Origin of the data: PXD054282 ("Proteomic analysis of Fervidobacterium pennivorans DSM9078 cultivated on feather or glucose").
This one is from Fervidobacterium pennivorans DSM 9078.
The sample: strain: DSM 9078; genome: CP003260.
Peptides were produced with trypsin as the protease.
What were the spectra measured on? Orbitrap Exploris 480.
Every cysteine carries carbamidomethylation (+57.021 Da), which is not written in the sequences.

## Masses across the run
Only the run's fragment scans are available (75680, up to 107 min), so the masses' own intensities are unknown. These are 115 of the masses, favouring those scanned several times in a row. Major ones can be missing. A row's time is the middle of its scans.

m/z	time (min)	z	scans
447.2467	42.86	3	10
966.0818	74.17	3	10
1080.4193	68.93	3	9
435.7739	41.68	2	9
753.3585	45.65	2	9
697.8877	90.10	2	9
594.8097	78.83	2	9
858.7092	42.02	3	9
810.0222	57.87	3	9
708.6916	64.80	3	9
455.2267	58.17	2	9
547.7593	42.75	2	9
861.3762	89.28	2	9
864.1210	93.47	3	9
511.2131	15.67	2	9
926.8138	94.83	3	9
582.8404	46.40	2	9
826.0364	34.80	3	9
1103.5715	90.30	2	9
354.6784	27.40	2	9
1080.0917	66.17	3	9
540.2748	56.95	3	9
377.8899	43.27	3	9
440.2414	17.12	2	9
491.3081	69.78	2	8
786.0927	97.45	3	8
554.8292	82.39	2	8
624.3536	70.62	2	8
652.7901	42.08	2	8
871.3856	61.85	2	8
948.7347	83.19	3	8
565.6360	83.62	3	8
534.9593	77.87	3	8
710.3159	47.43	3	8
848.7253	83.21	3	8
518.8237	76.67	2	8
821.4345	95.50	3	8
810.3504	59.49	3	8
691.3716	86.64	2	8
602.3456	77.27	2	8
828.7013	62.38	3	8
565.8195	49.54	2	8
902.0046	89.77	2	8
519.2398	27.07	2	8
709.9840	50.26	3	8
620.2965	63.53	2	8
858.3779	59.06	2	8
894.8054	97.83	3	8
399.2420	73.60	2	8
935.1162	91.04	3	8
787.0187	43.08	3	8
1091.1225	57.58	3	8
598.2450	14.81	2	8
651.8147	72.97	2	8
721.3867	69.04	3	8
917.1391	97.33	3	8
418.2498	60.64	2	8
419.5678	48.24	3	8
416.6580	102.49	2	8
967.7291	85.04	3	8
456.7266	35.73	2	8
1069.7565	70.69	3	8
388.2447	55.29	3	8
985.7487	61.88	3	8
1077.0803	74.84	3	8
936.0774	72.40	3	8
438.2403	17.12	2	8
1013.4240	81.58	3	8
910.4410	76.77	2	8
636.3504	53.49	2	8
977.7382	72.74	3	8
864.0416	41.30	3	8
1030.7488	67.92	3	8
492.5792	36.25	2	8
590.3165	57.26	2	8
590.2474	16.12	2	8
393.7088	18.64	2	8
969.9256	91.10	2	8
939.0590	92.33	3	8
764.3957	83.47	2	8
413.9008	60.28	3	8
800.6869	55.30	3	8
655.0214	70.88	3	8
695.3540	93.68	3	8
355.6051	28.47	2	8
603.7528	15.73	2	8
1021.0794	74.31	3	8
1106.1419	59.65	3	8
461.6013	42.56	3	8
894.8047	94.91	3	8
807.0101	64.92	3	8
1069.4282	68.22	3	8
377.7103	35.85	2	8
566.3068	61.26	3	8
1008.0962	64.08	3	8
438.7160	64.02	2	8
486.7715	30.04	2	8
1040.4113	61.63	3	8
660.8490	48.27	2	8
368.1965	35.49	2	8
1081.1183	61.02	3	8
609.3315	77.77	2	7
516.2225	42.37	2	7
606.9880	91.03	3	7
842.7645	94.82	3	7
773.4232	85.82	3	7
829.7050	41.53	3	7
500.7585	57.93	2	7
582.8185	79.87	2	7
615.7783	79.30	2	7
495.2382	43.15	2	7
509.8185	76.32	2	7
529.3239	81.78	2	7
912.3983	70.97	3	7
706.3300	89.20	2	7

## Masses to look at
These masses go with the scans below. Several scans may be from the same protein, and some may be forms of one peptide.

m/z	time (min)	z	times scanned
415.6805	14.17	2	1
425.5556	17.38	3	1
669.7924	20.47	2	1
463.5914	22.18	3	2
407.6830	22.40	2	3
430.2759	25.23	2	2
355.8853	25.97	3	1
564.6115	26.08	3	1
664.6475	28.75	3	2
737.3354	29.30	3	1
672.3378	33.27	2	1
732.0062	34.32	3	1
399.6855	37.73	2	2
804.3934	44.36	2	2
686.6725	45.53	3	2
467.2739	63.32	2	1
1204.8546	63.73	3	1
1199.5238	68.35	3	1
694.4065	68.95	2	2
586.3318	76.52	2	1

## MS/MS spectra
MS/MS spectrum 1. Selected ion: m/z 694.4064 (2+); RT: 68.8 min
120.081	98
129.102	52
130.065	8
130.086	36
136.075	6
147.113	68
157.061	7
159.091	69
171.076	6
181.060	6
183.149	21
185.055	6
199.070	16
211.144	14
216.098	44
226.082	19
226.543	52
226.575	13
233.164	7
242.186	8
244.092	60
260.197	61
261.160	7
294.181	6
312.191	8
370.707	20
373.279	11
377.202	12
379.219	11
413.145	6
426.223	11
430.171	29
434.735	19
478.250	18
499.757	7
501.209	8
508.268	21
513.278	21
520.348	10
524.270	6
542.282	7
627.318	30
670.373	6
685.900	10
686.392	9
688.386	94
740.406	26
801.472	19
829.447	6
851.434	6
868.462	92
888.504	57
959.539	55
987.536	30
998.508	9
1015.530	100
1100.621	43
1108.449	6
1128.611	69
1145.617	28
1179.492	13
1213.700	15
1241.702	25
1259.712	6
Ions assigned: 147.113 is y1 | 260.197 is y2 | 373.279 is y3 | 520.348 is y4 | 513.278 is b4 | 627.318 is b5 | 740.406 is b6 | 370.707 is b6^2+ | 868.462 is b7 | 434.735 is b7^2+ | 1015.530 is b8 | 508.268 is b8^2+ | 1128.611 is b9 | 1241.702 is b10 | 129.102 is y1-H2O | 130.086 is y1-NH3 | 242.186 is y2-H2O | 1100.621 is y9-H2O | 1213.700 is y10-H2O | 851.434 is b7-NH3 | 426.223 is b7-NH3^2+ | 998.508 is b8-NH3 | 499.757 is b8-NH3^2+ | 987.536 is a8 | 685.900 is precursor-NH3^2+ | 216.098 is int(QD-CO) | 233.164 is int(FI-CO) | 244.092 is int(QD) | 261.160 is int(FI) | 120.081 is imm(F)
Rank 1: RLQDNLQFILK (99%)
Source protein: Hydroxylamine reductase (hcp, H9UDV4)

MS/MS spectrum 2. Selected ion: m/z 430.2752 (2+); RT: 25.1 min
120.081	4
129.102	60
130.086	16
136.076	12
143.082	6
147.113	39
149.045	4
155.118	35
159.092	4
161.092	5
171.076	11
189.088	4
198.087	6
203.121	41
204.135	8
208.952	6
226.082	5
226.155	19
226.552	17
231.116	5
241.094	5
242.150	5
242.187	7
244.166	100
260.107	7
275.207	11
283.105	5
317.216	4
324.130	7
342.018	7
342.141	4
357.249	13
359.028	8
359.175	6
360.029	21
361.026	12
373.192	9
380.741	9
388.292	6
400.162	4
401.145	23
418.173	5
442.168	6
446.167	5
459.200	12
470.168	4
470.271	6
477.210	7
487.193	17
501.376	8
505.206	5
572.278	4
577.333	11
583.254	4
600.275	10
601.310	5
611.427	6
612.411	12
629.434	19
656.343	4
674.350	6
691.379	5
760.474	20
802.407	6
Ions assigned: 147.113 is y1 | 275.207 is y2 | 388.292 is y3 | 501.376 is y4 | 629.434 is y5 | 760.474 is y6 | 380.741 is y6^2+ | 231.116 is b2 | 359.175 is b3 | 129.102 is y1-H2O | 130.086 is y1-NH3 | 612.411 is y5-NH3 | 203.121 is a2 | 373.192 is int(MQL)
Rank 1: VMQLLKK (99%)
Source protein: Hydroxylamine reductase (hcp, H9UDV4)

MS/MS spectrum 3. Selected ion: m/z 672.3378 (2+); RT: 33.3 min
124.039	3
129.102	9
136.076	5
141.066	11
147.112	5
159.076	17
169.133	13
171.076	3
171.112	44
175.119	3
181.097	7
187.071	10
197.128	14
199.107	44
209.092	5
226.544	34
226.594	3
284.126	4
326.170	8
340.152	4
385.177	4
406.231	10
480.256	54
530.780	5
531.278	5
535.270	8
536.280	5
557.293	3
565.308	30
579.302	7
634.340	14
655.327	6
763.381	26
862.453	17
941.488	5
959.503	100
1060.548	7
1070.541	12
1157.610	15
Ions assigned: 147.112 is y1 | 406.231 is y4 | 535.270 is y5 | 634.340 is y6 | 763.381 is y7 | 862.453 is y8 | 959.503 is y9 | 480.256 is y9^2+ | 1060.548 is y10 | 530.780 is y10^2+ | 1157.610 is y11 | 579.302 is y11^2+ | 187.071 is b2 | 284.126 is b3 | 385.177 is b4 | 129.102 is y1-H2O | 941.488 is y9-H2O | 159.076 is a2 | 169.133 is int(PV-CO) | 171.112 is int(PT-CO) | 181.097 is int(PT-H2O) | 197.128 is int(PV) | 199.107 is int(PT) | 326.170 is int(PVE) | 655.327 is int(PVEVET) | 531.278 is y10^2+ 13C
Rank 1: GEPTPVEVETGTK (99%)
Source protein: Hydroxylamine reductase (hcp, H9UDV4)

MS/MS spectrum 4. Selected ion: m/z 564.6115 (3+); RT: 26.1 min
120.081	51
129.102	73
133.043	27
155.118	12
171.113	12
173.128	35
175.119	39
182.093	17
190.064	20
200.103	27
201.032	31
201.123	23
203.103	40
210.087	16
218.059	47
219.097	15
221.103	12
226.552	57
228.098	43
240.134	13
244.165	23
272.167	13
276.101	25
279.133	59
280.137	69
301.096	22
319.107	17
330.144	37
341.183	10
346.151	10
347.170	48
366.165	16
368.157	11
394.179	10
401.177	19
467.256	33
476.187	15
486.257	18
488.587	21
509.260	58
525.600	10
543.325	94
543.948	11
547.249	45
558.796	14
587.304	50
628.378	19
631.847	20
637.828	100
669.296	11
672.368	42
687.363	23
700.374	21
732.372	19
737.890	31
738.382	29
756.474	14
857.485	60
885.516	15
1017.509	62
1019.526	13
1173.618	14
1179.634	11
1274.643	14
Ions assigned: 175.119 is y1 | 543.325 is y5 | 272.167 is y5^2+ | 672.368 is y6 | 857.485 is y8 | 1017.509 is y9 | 509.260 is y9^2+ | 558.796 is y10^2+ | 1173.618 is y11 | 587.304 is y11^2+ | 1274.643 is y12 | 637.828 is y12^2+ | 687.363 is y13^2+ | 737.890 is y14^2+ | 218.059 is b2 | 319.107 is b3 | 301.096 is b3-H2O | 190.064 is a2 | 133.043 is imm(C(cam))
Rank 1: GCTVTGVCGKEPTVAR (99%)
Source protein: Hydroxylamine reductase (hcp, H9UDV4)

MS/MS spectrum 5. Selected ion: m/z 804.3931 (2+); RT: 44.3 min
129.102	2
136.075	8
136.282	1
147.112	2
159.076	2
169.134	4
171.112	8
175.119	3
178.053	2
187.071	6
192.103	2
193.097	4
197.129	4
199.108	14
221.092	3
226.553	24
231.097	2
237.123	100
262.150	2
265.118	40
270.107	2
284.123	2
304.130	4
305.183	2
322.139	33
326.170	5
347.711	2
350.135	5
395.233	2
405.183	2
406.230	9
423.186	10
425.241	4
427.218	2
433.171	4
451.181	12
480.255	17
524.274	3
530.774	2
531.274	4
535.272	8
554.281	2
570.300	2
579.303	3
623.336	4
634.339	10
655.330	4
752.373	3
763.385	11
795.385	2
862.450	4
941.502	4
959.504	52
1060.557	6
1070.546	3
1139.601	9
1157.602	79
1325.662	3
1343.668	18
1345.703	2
Against scan 3, the neutral mass is about 264.11 Da heavier. The peaks in common include that scan's y7, y8, y9, y9^2+, y10, y10^2+, y11 and y11^2+. Moved by the same mass: that scan's b2 to 451.181 (b4 here).
Ions assigned: 147.112 is y1 | 305.183 is y3 | 406.230 is y4 | 535.272 is y5 | 634.339 is y6 | 763.385 is y7 | 862.450 is y8 | 959.504 is y9 | 480.255 is y9^2+ | 1060.557 is y10 | 530.774 is y10^2+ | 1157.602 is y11 | 579.303 is y11^2+ | 1343.668 is y13 | 265.118 is b2 | 322.139 is b3 | 451.181 is b4 | 129.102 is y1-H2O | 1139.601 is y11-H2O | 570.300 is y11-H2O^2+ | 1325.662 is y13-H2O | 304.130 is b3-H2O | 433.171 is b4-H2O | 237.123 is a2 | 423.186 is a4 | 795.385 is precursor-H2O^2+ | 159.076 is int(TG) | 169.134 is int(PV-CO) | 171.112 is int(PT-CO) | 187.071 is int(GE) | 193.097 is int(YG-CO) | 197.129 is int(PV) | 199.108 is int(PT) | 221.092 is int(YG) | 231.097 is int(ET) | 284.123 is int(GEP) | 326.170 is int(PVE) | 350.135 is int(YGE) | 425.241 is int(PVEV) | 427.218 is int(TPVE) | 524.274 is int(PTPVE) | 554.281 is int(PVEVE) | 623.336 is int(PTPVEV) | 655.330 is int(PVEVET) | 136.075 is imm(Y)
Rank 1: TYGEPTPVEVETGTK (99%)
Source protein: Hydroxylamine reductase (hcp, H9UDV4)

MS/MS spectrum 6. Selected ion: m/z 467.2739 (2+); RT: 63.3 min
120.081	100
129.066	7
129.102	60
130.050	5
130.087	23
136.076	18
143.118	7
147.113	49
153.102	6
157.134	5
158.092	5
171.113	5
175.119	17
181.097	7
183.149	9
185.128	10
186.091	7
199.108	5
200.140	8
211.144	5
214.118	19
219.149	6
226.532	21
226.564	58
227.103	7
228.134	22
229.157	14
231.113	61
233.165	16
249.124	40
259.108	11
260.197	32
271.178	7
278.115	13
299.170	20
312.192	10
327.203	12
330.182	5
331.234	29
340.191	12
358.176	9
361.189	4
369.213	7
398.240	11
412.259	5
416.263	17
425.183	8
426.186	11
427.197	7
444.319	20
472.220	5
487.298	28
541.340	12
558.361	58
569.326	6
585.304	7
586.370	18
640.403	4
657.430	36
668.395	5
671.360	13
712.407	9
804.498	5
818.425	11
Ions assigned: 147.113 is y1 | 260.197 is y2 | 331.234 is y3 | 444.319 is y4 | 558.361 is y5 | 657.430 is y6 | 804.498 is y7 | 129.102 is y1-H2O | 130.087 is y1-NH3 | 541.340 is y5-NH3 | 640.403 is y6-NH3 | 259.108 is b2-H2O | 358.176 is b3-H2O | 472.220 is b4-H2O | 585.304 is b5-H2O | 249.124 is a2 | 157.134 is int(LA-CO) | 185.128 is int(LA) | 200.140 is int(NL-CO) | 214.118 is int(VN) | 228.134 is int(NL) | 299.170 is int(NLA) | 327.203 is int(VNL) | 361.189 is int(FVN) | 398.240 is int(VNLA) | 412.259 is int(NLAL) | 120.081 is imm(F)
Rank 1: EFVNLALK (99%)
Source protein: Hydroxylamine reductase (hcp, H9UDV4)

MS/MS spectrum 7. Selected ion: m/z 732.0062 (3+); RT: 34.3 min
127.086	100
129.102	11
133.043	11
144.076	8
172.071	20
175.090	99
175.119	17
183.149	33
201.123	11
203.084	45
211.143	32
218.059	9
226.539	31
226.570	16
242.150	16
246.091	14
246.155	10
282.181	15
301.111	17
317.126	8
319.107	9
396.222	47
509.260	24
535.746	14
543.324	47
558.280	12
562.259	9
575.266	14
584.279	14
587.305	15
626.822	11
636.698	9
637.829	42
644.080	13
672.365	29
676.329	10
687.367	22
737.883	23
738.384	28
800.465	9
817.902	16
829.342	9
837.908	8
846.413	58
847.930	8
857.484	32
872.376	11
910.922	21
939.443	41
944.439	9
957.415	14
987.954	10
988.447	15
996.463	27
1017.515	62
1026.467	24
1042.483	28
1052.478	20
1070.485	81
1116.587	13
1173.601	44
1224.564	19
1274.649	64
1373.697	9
Compared with scan 4, this peptide measures about 502.18 Da heavier. Shared peaks include that scan's y9, y9^2+, y11, y11^2+, y12, y12^2+, y13^2+ and y14^2+.
Ions assigned: 175.119 is y1 | 246.155 is y2 | 543.324 is y5 | 672.365 is y6 | 800.465 is y7 | 857.484 is y8 | 1017.515 is y9 | 509.260 is y9^2+ | 1116.587 is y10 | 1173.601 is y11 | 587.305 is y11^2+ | 1274.649 is y12 | 637.829 is y12^2+ | 687.367 is y13^2+ | 737.883 is y14^2+ | 817.902 is y15^2+ | 846.413 is y16^2+ | 910.922 is y17^2+ | 939.443 is y18^2+ | 996.463 is y19^2+ | 203.084 is b2 | 317.126 is b3 | 837.908 is y16-NH3^2+ | 987.954 is y19-NH3^2+ | 175.090 is a2 | 144.076 is int(NG-CO) | 172.071 is int(NG) | 201.123 is int(TV) | 218.059 is int(GC) | 246.091 is int(MN) | 319.107 is int(GCT) | 133.043 is imm(C(cam)) | 738.384 is y14^2+ 13C | 988.447 is y19-NH3^2+ 13C
Rank 1: AMNGEGCTVTGVCGKEPTVAR (99%)
Source protein: Hydroxylamine reductase (hcp, H9UDV4)

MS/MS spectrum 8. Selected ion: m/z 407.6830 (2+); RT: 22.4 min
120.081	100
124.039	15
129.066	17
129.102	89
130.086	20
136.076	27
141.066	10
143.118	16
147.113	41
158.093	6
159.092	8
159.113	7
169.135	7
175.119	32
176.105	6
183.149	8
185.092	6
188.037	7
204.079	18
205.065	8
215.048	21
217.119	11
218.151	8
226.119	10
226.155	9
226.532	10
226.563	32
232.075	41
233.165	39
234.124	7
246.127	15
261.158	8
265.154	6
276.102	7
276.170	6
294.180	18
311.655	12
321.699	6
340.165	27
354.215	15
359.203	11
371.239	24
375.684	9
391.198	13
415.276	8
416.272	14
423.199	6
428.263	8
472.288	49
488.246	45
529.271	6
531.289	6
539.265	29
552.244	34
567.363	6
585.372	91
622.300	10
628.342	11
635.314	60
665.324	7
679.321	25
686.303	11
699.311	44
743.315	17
Ions assigned: 147.113 is y1 | 294.180 is y2 | 539.265 is y4 | 686.303 is y5 | 743.315 is y6 | 129.066 is b2 | 276.102 is b3 | 129.102 is y1-H2O | 130.086 is y1-NH3 | 276.170 is y2-H2O | 391.198 is y3-NH3 | 622.300 is y5-CH4SO | 679.321 is y6-CH4SO | 375.684 is precursor-CH4SO^2+ | 120.081 is imm(F)
Rank 1: AGM(ox)MNFK (98%)
Source protein: Hydroxylamine reductase (hcp, H9UDV4)

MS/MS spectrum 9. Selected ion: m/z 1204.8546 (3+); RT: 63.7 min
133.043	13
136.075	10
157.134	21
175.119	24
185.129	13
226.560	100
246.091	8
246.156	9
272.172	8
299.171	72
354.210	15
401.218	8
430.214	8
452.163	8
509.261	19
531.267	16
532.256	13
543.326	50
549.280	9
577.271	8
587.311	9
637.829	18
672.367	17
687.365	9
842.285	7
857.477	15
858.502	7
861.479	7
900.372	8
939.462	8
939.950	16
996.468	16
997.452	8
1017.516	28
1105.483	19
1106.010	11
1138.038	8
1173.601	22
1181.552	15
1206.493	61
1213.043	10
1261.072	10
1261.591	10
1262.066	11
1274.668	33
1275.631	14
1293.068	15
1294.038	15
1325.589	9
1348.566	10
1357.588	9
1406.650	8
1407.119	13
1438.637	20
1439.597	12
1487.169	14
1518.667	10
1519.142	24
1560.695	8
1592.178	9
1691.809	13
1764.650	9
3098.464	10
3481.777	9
Against scan 7, the neutral mass is about 1418.55 Da heavier. Shared peaks include scan 7's y9^2+, y11, y11^2+, y12, y12^2+, y13^2+, y18^2+ and y19^2+.
Ions assigned: 175.119 is y1 | 246.156 is y2 | 543.326 is y5 | 672.367 is y6 | 857.477 is y8 | 1017.516 is y9 | 509.261 is y9^2+ | 1173.601 is y11 | 587.311 is y11^2+ | 1274.668 is y12 | 637.829 is y12^2+ | 687.365 is y13^2+ | 1691.809 is y16 | 939.462 is y18^2+ | 996.468 is y19^2+ | 1105.483 is y21^2+ | 1213.043 is y23^2+ | 1293.068 is y24^2+ | 1438.637 is y26^2+ | 1518.667 is y27^2+ | 1592.178 is y28^2+ | 185.129 is b2 | 299.171 is b3 | 430.214 is b4 | 577.271 is b5 | 900.372 is b7 | 1261.072 is y24-CH4SO^2+ | 1348.566 is y25-NH3^2+ | 157.134 is a2 | 246.091 is int(NM) | 452.163 is int(CYQ) | 133.043 is imm(C(cam)) | 136.075 is imm(Y)
Rank 1: ALNMFCYQCSQAM(ox)NGEGCTVTGVCGKEPTVAR (99%)
Source protein: Hydroxylamine reductase (hcp, H9UDV4)

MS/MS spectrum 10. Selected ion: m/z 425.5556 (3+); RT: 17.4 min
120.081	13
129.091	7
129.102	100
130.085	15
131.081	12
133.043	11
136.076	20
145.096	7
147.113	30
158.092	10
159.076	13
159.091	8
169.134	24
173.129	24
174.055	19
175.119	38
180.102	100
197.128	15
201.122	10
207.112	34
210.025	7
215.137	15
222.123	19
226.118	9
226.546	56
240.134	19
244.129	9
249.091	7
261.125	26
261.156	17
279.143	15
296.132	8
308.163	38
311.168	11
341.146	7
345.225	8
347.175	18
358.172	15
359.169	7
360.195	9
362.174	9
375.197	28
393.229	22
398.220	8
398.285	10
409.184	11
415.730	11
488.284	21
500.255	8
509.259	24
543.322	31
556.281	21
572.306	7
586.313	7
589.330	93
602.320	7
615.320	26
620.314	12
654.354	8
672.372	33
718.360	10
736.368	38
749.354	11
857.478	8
Compared with scan 4, the neutral mass is about 417.17 Da lighter. Recurring here: scan 4's y1, y5, y6, y8 and y9^2+.
Ions assigned: 175.119 is y1 | 345.225 is y3 | 543.322 is y5 | 672.372 is y6 | 857.478 is y8 | 509.259 is y9^2+ | 159.076 is b2 | 158.092 is y1-NH3 | 654.354 is y6-H2O | 500.255 is y9-H2O^2+ | 240.134 is b3-H2O | 131.081 is a2 | 133.043 is imm(C(cam))
Rank 1: TGVCGKEPTVAR (99%)
Source protein: Hydroxylamine reductase (hcp, H9UDV4)

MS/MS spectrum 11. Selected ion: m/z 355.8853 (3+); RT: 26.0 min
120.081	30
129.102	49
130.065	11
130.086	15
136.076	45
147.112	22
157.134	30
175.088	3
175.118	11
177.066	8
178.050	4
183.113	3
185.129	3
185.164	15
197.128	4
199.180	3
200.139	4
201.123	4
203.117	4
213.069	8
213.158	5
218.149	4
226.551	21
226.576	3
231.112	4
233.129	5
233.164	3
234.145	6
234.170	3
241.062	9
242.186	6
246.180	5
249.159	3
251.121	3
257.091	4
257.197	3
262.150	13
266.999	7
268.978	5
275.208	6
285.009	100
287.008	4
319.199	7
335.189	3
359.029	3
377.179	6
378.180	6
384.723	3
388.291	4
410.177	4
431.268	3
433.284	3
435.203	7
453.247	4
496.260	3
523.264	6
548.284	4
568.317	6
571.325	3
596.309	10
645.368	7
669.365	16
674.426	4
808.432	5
Ions assigned: 147.112 is y1 | 568.317 is y5 | 669.365 is y6 | 335.189 is y6^2+ | 384.723 is y7^2+ | 185.129 is b2 | 129.102 is y1-H2O | 130.086 is y1-NH3 | 242.186 is y2-H2O | 157.134 is a2
Rank 1: AIIVTGHNLK (85%)
Source protein: Hydroxylamine reductase (hcp, H9UDV4)

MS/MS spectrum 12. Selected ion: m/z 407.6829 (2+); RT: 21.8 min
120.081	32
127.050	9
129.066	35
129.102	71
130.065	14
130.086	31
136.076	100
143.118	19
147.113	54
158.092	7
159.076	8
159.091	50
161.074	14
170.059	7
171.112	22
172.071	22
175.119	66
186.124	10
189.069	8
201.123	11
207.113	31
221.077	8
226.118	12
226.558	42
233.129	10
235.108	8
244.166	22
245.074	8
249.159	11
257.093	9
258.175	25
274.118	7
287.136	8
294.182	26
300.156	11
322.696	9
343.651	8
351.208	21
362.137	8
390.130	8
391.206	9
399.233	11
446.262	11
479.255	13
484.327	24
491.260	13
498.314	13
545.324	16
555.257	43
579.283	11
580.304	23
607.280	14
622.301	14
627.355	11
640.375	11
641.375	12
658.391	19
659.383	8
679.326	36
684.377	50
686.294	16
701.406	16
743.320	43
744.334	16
Same precursor as scan 8. A modification may sit on another residue here, which would move the fragments between the two sites. Shared peaks include that scan's b2, y1, y2, y5 and y6.
Ions assigned: 147.113 is y1 | 294.182 is y2 | 555.257 is y4 | 686.294 is y5 | 343.651 is y5^2+ | 743.320 is y6 | 129.066 is b2 | 129.102 is y1-H2O | 130.086 is y1-NH3 | 491.260 is y4-CH4SO | 622.301 is y5-CH4SO | 679.326 is y6-CH4SO | 120.081 is imm(F)
Rank 1: AGMM(ox)NFK (98%)
Source protein: Hydroxylamine reductase (hcp, H9UDV4)

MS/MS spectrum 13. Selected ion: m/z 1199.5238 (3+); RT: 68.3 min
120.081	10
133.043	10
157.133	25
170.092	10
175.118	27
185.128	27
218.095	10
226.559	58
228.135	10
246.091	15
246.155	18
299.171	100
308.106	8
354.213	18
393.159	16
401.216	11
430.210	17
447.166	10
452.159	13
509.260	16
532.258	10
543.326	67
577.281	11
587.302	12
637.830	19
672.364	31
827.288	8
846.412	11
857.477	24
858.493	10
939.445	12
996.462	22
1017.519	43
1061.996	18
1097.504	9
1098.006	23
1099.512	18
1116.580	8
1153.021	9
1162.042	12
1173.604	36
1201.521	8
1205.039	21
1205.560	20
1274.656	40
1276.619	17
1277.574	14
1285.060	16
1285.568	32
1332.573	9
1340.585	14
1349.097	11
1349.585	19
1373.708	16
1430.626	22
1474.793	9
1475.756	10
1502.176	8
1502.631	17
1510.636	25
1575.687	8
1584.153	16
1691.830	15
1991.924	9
Compared with scan 9, the neutral mass is about 15.99 Da lighter. The peaks in common include scan 9's y9^2+, y11, y11^2+, y12, y12^2+, y16, y18^2+ and y19^2+. Shifted by that mass, divided by the ion's charge: that scan's y21^2+ to 1097.504, y23^2+ to 1205.039, y24^2+ to 1285.060, y26^2+ to 1430.626, y28^2+ to 1584.153.
Ions assigned: 175.118 is y1 | 246.155 is y2 | 543.326 is y5 | 672.364 is y6 | 857.477 is y8 | 1017.519 is y9 | 509.260 is y9^2+ | 1116.580 is y10 | 1173.604 is y11 | 587.302 is y11^2+ | 1274.656 is y12 | 637.830 is y12^2+ | 1373.708 is y13 | 1691.830 is y16 | 846.412 is y16^2+ | 939.445 is y18^2+ | 1991.924 is y19 | 996.462 is y19^2+ | 1061.996 is y20^2+ | 1097.504 is y21^2+ | 1205.039 is y23^2+ | 1285.060 is y24^2+ | 1349.097 is y25^2+ | 1430.626 is y26^2+ | 1510.636 is y27^2+ | 1584.153 is y28^2+ | 185.128 is b2 | 299.171 is b3 | 430.210 is b4 | 577.281 is b5 | 1153.021 is y22-NH3^2+ | 1340.585 is y25-NH3^2+ | 1575.687 is y28-NH3^2+ | 157.133 is a2 | 218.095 is int(NM-CO) | 228.135 is int(LN) | 246.091 is int(NM) | 308.106 is int(FC) | 393.159 is int(NMF) | 447.166 is int(CSQA) | 452.159 is int(CYQ) | 120.081 is imm(F) | 133.043 is imm(C(cam)) | 1098.006 is y21^2+ 13C | 1285.568 is y24^2+ 13C
Rank 1: ALNMFCYQCSQAMNGEGCTVTGVCGKEPTVAR (99%)
Source protein: Hydroxylamine reductase (hcp, H9UDV4)

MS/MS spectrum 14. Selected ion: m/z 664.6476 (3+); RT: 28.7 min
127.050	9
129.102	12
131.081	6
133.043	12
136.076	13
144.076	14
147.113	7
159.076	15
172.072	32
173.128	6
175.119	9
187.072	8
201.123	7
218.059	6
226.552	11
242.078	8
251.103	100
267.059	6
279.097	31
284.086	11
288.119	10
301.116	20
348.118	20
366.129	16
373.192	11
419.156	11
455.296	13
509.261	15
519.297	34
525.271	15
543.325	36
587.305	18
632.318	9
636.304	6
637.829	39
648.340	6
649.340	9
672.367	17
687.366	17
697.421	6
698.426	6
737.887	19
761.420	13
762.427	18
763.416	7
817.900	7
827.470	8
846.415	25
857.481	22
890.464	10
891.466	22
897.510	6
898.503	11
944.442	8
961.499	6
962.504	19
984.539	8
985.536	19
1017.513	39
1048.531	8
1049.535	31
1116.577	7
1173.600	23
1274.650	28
Relative to scan 7, the neutral mass is about 202.08 Da lighter. Shared peaks include scan 7's y11, y11^2+, y12, y12^2+, y13^2+, y14^2+, y15^2+ and y16^2+.
Ions assigned: 175.119 is y1 | 543.325 is y5 | 672.367 is y6 | 857.481 is y8 | 1017.513 is y9 | 509.261 is y9^2+ | 1116.577 is y10 | 1173.600 is y11 | 587.305 is y11^2+ | 1274.650 is y12 | 637.829 is y12^2+ | 687.366 is y13^2+ | 737.887 is y14^2+ | 817.900 is y15^2+ | 846.415 is y16^2+ | 172.072 is b2 | 301.116 is b3 | 284.086 is b3-NH3 | 144.076 is a2 | 133.043 is imm(C(cam))
Rank 1: NGEGCTVTGVCGKEPTVAR (99%)
Source protein: Hydroxylamine reductase (hcp, H9UDV4)

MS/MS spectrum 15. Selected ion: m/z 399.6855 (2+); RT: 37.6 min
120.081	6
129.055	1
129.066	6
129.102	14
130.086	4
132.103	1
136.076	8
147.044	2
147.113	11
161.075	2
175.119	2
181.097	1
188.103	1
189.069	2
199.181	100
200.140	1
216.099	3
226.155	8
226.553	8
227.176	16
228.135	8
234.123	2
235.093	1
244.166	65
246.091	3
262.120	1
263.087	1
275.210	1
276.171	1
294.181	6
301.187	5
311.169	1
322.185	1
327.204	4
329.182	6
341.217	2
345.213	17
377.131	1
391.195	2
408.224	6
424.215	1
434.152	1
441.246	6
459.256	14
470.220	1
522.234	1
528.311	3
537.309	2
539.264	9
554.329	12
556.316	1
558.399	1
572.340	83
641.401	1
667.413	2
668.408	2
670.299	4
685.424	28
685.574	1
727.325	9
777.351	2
Relative to scan 12, this peptide measures about 15.99 Da lighter. The peaks in common include that scan's b2, y1 and y2. Moved by the same mass: that scan's y4 to 539.264, y5 to 670.299, y6 to 727.325.
Ions assigned: 147.113 is y1 | 294.181 is y2 | 408.224 is y3 | 539.264 is y4 | 670.299 is y5 | 727.325 is y6 | 129.066 is b2 | 129.102 is y1-H2O | 130.086 is y1-NH3 | 276.171 is y2-H2O | 391.195 is y3-NH3 | 522.234 is y4-NH3 | 120.081 is imm(F)
Rank 1: AGMMNFK (90%)
Source protein: Hydroxylamine reductase (hcp, H9UDV4)

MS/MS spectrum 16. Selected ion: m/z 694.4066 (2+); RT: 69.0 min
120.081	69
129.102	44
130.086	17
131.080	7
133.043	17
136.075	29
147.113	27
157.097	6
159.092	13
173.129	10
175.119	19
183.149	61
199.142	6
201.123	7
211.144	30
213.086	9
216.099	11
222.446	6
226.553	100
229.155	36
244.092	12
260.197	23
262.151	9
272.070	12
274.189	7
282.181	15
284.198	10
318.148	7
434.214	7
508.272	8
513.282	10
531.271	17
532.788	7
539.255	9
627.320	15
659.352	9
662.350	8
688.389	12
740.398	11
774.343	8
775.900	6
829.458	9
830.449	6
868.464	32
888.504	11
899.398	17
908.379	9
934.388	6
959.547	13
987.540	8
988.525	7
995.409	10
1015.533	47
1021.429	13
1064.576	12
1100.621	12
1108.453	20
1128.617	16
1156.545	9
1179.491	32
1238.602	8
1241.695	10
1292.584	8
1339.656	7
The same precursor as scan 1 and at about the same time. Recurring here: scan 1's b6, b7, b8, b8^2+, b9, b10, y1 and y2.
Ions assigned: 147.113 is y1 | 260.197 is y2 | 513.282 is b4 | 627.320 is b5 | 740.398 is b6 | 868.464 is b7 | 1015.533 is b8 | 508.272 is b8^2+ | 1128.617 is b9 | 1241.695 is b10 | 129.102 is y1-H2O | 130.086 is y1-NH3 | 1100.621 is y9-H2O | 987.540 is a8 | 120.081 is imm(F)
Rank 1: RLQDNLQFILK (99%)
Source protein: Hydroxylamine reductase (hcp, H9UDV4)

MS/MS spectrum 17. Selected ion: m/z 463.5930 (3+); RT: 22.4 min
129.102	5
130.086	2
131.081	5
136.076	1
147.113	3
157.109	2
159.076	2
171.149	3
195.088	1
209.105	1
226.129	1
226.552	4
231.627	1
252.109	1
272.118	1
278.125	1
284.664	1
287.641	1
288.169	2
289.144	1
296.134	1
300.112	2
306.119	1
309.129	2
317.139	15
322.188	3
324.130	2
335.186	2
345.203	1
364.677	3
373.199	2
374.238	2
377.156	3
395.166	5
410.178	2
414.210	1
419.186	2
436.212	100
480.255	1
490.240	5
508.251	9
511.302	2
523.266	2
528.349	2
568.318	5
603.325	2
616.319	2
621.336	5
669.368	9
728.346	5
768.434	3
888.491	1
Relative to scan 11, the neutral mass is about 323.12 Da heavier. Shared peaks include scan 11's y1, y5, y6 and y6^2+. Moved by the same mass: that scan's b2 to 508.251 (b5 here).
Ions assigned: 147.113 is y1 | 374.238 is y3 | 511.302 is y4 | 568.318 is y5 | 284.664 is y5^2+ | 669.368 is y6 | 335.186 is y6^2+ | 768.434 is y7 | 324.130 is b3 | 395.166 is b4 | 508.251 is b5 | 621.336 is b6 | 129.102 is y1-H2O | 130.086 is y1-NH3 | 306.119 is b3-H2O | 377.156 is b4-H2O | 490.240 is b5-H2O | 603.325 is b6-H2O | 159.076 is a2 | 296.134 is a3 | 480.255 is a5 | 309.129 is int(GHN) | 322.188 is int(HAI) | 410.178 is int(TGHN)
Rank 1: EGHAIIVTGHNLK (99%)
Source protein: Hydroxylamine reductase (hcp, H9UDV4)

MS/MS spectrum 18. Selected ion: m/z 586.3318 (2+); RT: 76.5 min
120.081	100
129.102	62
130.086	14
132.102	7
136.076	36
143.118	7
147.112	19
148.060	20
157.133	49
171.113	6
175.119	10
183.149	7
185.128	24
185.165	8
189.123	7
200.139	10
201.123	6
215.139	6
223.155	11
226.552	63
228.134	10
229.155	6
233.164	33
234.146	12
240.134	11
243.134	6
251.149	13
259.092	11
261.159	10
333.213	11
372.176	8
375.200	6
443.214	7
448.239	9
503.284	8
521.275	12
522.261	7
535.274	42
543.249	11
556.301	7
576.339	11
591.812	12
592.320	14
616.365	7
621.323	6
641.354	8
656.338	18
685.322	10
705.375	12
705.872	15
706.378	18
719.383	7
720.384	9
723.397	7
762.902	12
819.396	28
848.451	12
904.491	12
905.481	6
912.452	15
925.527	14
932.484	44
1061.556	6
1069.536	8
Ions assigned: 148.060 is y1 | 503.284 is y4 | 616.365 is y5 | 185.128 is b2 | 443.214 is b4 | 556.301 is b5 | 925.527 is b8 | 157.133 is a2
Rank 1: ALEELLKQVE (80%)
Source protein: Hydroxylamine reductase (hcp, H9UDV4), if the peptide is right

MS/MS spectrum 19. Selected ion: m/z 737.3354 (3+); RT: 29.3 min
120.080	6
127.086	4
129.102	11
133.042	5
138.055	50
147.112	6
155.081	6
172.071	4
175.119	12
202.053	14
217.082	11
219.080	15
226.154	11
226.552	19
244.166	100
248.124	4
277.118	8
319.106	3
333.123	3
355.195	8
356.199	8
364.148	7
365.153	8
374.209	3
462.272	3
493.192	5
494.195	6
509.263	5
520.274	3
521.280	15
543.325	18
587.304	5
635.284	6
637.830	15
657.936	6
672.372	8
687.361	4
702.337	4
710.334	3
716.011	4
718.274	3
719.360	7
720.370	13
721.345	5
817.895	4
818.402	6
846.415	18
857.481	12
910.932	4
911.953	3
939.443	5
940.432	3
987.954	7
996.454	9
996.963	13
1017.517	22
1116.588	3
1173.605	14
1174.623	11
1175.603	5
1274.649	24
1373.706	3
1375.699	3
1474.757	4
Compared with scan 7, this peptide measures about 15.99 Da heavier. Shared peaks include scan 7's y12, y12^2+, y13^2+, y15^2+, y16^2+, y17^2+, y18^2+ and y19^2+. Moved by the same mass: scan 7's b3 to 333.123.
Ions assigned: 175.119 is y1 | 543.325 is y5 | 672.372 is y6 | 857.481 is y8 | 1017.517 is y9 | 509.263 is y9^2+ | 1116.588 is y10 | 1173.605 is y11 | 587.304 is y11^2+ | 1274.649 is y12 | 637.830 is y12^2+ | 1373.706 is y13 | 687.361 is y13^2+ | 1474.757 is y14 | 817.895 is y15^2+ | 846.415 is y16^2+ | 910.932 is y17^2+ | 939.443 is y18^2+ | 996.454 is y19^2+ | 219.080 is b2 | 333.123 is b3 | 987.954 is y19-NH3^2+ | 155.081 is b2-CH4SO | 319.106 is int(M(ox)NG) | 355.195 is int(KEP) | 133.042 is imm(C(cam)) | 818.402 is y15^2+ 13C | 996.963 is y19^2+ 13C
Rank 1: AM(ox)NGEGCTVTGVCGKEPTVAR (99%)
Source protein: Hydroxylamine reductase (hcp, H9UDV4)

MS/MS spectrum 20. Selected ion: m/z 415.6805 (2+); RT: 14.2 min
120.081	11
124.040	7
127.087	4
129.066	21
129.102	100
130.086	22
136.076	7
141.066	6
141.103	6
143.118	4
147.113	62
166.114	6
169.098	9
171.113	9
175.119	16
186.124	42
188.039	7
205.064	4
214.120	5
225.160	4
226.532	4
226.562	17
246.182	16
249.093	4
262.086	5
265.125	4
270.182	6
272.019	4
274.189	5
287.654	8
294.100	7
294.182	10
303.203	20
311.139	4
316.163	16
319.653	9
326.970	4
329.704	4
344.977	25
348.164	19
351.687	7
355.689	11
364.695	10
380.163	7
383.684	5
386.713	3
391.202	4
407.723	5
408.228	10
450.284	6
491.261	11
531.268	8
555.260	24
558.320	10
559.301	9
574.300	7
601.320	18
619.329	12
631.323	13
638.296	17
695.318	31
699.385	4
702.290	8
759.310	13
Compared with scan 8, the neutral mass is about 16.00 Da heavier. Recurring here: scan 8's b2, y1 and y2. Moved by the same mass: scan 8's y4 to 555.260, y5 to 702.290, y6 to 759.310.
Ions assigned: 147.113 is y1 | 294.182 is y2 | 408.228 is y3 | 555.260 is y4 | 702.290 is y5 | 759.310 is y6 | 380.163 is y6^2+ | 129.066 is b2 | 129.102 is y1-H2O | 130.086 is y1-NH3 | 391.202 is y3-NH3 | 491.261 is y4-CH4SO | 638.296 is y5-CH4SO | 695.318 is y6-CH4SO | 348.164 is y6-CH4SO^2+ | 383.684 is precursor-CH4SO^2+ | 120.081 is imm(F)
Rank 1: AGM(ox)M(ox)NFK (99%)
Source protein: Hydroxylamine reductase (hcp, H9UDV4)

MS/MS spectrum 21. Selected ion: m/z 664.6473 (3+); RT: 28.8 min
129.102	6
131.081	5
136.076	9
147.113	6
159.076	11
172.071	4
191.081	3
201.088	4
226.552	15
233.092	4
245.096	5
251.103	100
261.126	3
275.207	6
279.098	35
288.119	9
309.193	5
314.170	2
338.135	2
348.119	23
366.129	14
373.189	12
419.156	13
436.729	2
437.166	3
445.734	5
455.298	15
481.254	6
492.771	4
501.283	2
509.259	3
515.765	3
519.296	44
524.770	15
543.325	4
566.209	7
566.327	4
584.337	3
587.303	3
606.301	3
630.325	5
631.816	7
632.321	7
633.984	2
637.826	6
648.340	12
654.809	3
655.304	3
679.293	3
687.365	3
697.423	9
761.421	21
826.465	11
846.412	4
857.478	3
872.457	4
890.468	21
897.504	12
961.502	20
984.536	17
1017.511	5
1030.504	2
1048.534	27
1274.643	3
The same precursor as scan 14 and at about the same time. Shared peaks include scan 14's y8, y9, y9^2+, y11^2+, y12, y12^2+, y13^2+ and y16^2+.
Ions assigned: 543.325 is y5 | 857.478 is y8 | 1017.511 is y9 | 509.259 is y9^2+ | 587.303 is y11^2+ | 1274.643 is y12 | 637.826 is y12^2+ | 687.365 is y13^2+ | 846.412 is y16^2+ | 172.071 is b2
Rank 1: NGEGCTVTGVCGKEPTVAR (90%)
Source protein: Hydroxylamine reductase (hcp, H9UDV4)

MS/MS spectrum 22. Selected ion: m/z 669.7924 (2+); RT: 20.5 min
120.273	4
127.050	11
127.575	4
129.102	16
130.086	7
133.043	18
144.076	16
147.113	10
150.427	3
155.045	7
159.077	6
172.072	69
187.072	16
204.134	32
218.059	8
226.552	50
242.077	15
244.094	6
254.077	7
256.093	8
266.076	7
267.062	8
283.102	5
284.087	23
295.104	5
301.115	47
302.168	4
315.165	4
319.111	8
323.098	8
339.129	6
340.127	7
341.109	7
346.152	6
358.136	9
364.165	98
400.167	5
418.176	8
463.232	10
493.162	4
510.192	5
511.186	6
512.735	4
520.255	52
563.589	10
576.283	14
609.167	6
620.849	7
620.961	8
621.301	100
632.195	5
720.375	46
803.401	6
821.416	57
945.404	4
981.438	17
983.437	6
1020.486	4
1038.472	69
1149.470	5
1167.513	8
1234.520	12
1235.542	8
Relative to scan 21, this peptide measures about 653.35 Da lighter. Shared peaks include scan 21's b2. Shifted by that mass: scan 21's y8 to 204.134 (y2 here), y9 to 364.165 (y3 here), y12 to 621.301 (y6 here).
Ions assigned: 147.113 is y1 | 204.134 is y2 | 364.165 is y3 | 463.232 is y4 | 520.255 is y5 | 621.301 is y6 | 720.375 is y7 | 821.416 is y8 | 981.438 is y9 | 1038.472 is y10 | 1167.513 is y11 | 172.072 is b2 | 301.115 is b3 | 358.136 is b4 | 129.102 is y1-H2O | 130.086 is y1-NH3 | 346.152 is y3-H2O | 803.401 is y8-H2O | 155.045 is b2-NH3 | 283.102 is b3-H2O | 284.087 is b3-NH3 | 340.127 is b4-H2O | 341.109 is b4-NH3 | 144.076 is a2 | 159.077 is int(TG) | 187.072 is int(GE) | 218.059 is int(GC) | 244.094 is int(GEG) | 418.176 is int(GCTV) | 133.043 is imm(C(cam))
Rank 1: NGEGCTVTGVCGK (99%)
Source protein: Hydroxylamine reductase (hcp, H9UDV4)

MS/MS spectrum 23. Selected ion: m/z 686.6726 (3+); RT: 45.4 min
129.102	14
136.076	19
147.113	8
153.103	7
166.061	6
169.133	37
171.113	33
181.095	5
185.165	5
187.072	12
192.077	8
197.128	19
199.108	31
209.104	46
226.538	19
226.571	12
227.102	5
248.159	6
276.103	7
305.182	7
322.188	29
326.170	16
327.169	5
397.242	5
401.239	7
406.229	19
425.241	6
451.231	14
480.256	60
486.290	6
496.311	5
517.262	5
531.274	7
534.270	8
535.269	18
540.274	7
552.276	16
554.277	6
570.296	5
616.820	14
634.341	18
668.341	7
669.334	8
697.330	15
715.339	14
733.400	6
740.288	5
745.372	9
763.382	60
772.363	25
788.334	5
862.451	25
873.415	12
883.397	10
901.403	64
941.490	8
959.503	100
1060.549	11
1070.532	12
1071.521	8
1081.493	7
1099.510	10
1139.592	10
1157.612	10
Against scan 5, the neutral mass is about 450.22 Da heavier. Recurring here: that scan's y5, y6, y7, y8, y9, y9^2+, y10 and y11. Shifted by that mass: that scan's b2 to 715.339 (b6 here), b3 to 772.363 (b7 here), b4 to 901.403 (b8 here).
Ions assigned: 147.113 is y1 | 248.159 is y2 | 305.182 is y3 | 406.229 is y4 | 535.269 is y5 | 634.341 is y6 | 763.382 is y7 | 862.451 is y8 | 959.503 is y9 | 480.256 is y9^2+ | 1060.549 is y10 | 1157.612 is y11 | 209.104 is b2 | 322.188 is b3 | 451.231 is b4 | 552.276 is b5 | 715.339 is b6 | 772.363 is b7 | 901.403 is b8 | 1099.510 is b10 | 129.102 is y1-H2O | 517.262 is y5-H2O | 745.372 is y7-H2O | 941.490 is y9-H2O | 1139.592 is y11-H2O | 570.296 is y11-H2O^2+ | 534.270 is b5-H2O | 697.330 is b6-H2O | 883.397 is b8-H2O | 1081.493 is b10-H2O | 873.415 is a8 | 169.133 is int(PV-CO) | 171.113 is int(PT-CO) | 181.095 is int(PT-H2O) | 187.072 is int(GE) | 197.128 is int(PV) | 199.108 is int(PT) | 227.102 is int(EP) | 326.170 is int(PVE) | 425.241 is int(PVEV) | 136.076 is imm(Y)
Rank 1: AHIETYGEPTPVEVETGTK (99%)
Source protein: Hydroxylamine reductase (hcp, H9UDV4)

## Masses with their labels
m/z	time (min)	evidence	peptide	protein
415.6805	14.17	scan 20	AGM(ox)M(ox)NFK	hcp
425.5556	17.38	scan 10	TGVCGKEPTVAR	hcp
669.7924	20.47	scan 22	NGEGCTVTGVCGK	hcp
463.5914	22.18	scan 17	EGHAIIVTGHNLK	hcp
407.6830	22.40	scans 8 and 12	AGM(ox)MNFK	hcp
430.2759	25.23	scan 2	VMQLLKK	hcp
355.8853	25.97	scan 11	AIIVTGHNLK	hcp
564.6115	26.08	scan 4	GCTVTGVCGKEPTVAR	hcp
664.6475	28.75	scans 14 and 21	NGEGCTVTGVCGKEPTVAR	hcp
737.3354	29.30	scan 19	AM(ox)NGEGCTVTGVCGKEPTVAR	hcp
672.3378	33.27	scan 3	GEPTPVEVETGTK	hcp
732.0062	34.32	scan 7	AMNGEGCTVTGVCGKEPTVAR	hcp
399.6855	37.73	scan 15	AGMMNFK	hcp
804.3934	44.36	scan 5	TYGEPTPVEVETGTK	hcp
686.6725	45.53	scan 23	AHIETYGEPTPVEVETGTK	hcp
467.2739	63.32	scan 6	EFVNLALK	hcp
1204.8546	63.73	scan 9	ALNMFCYQCSQAM(ox)NGEGCTVTGVCGKEPTVAR	hcp
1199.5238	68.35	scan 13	ALNMFCYQCSQAMNGEGCTVTGVCGKEPTVAR	hcp
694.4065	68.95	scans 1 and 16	RLQDNLQFILK	hcp
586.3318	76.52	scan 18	ALEELLKQVE (uncertain)	hcp, if the peptide is right

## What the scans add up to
- Scans 1, 2, 3, 4, 5, 6, 7, 8, 9, 10, 11, 12, 13, 14, 15, 16, 17, 19, 20, 21, 22 and 23: 15 peptides of Hydroxylamine reductase (hcp, H9UDV4). These scans cover residues 2-43 and 83-136 of its 433 residues. Scan 18 may belong here too.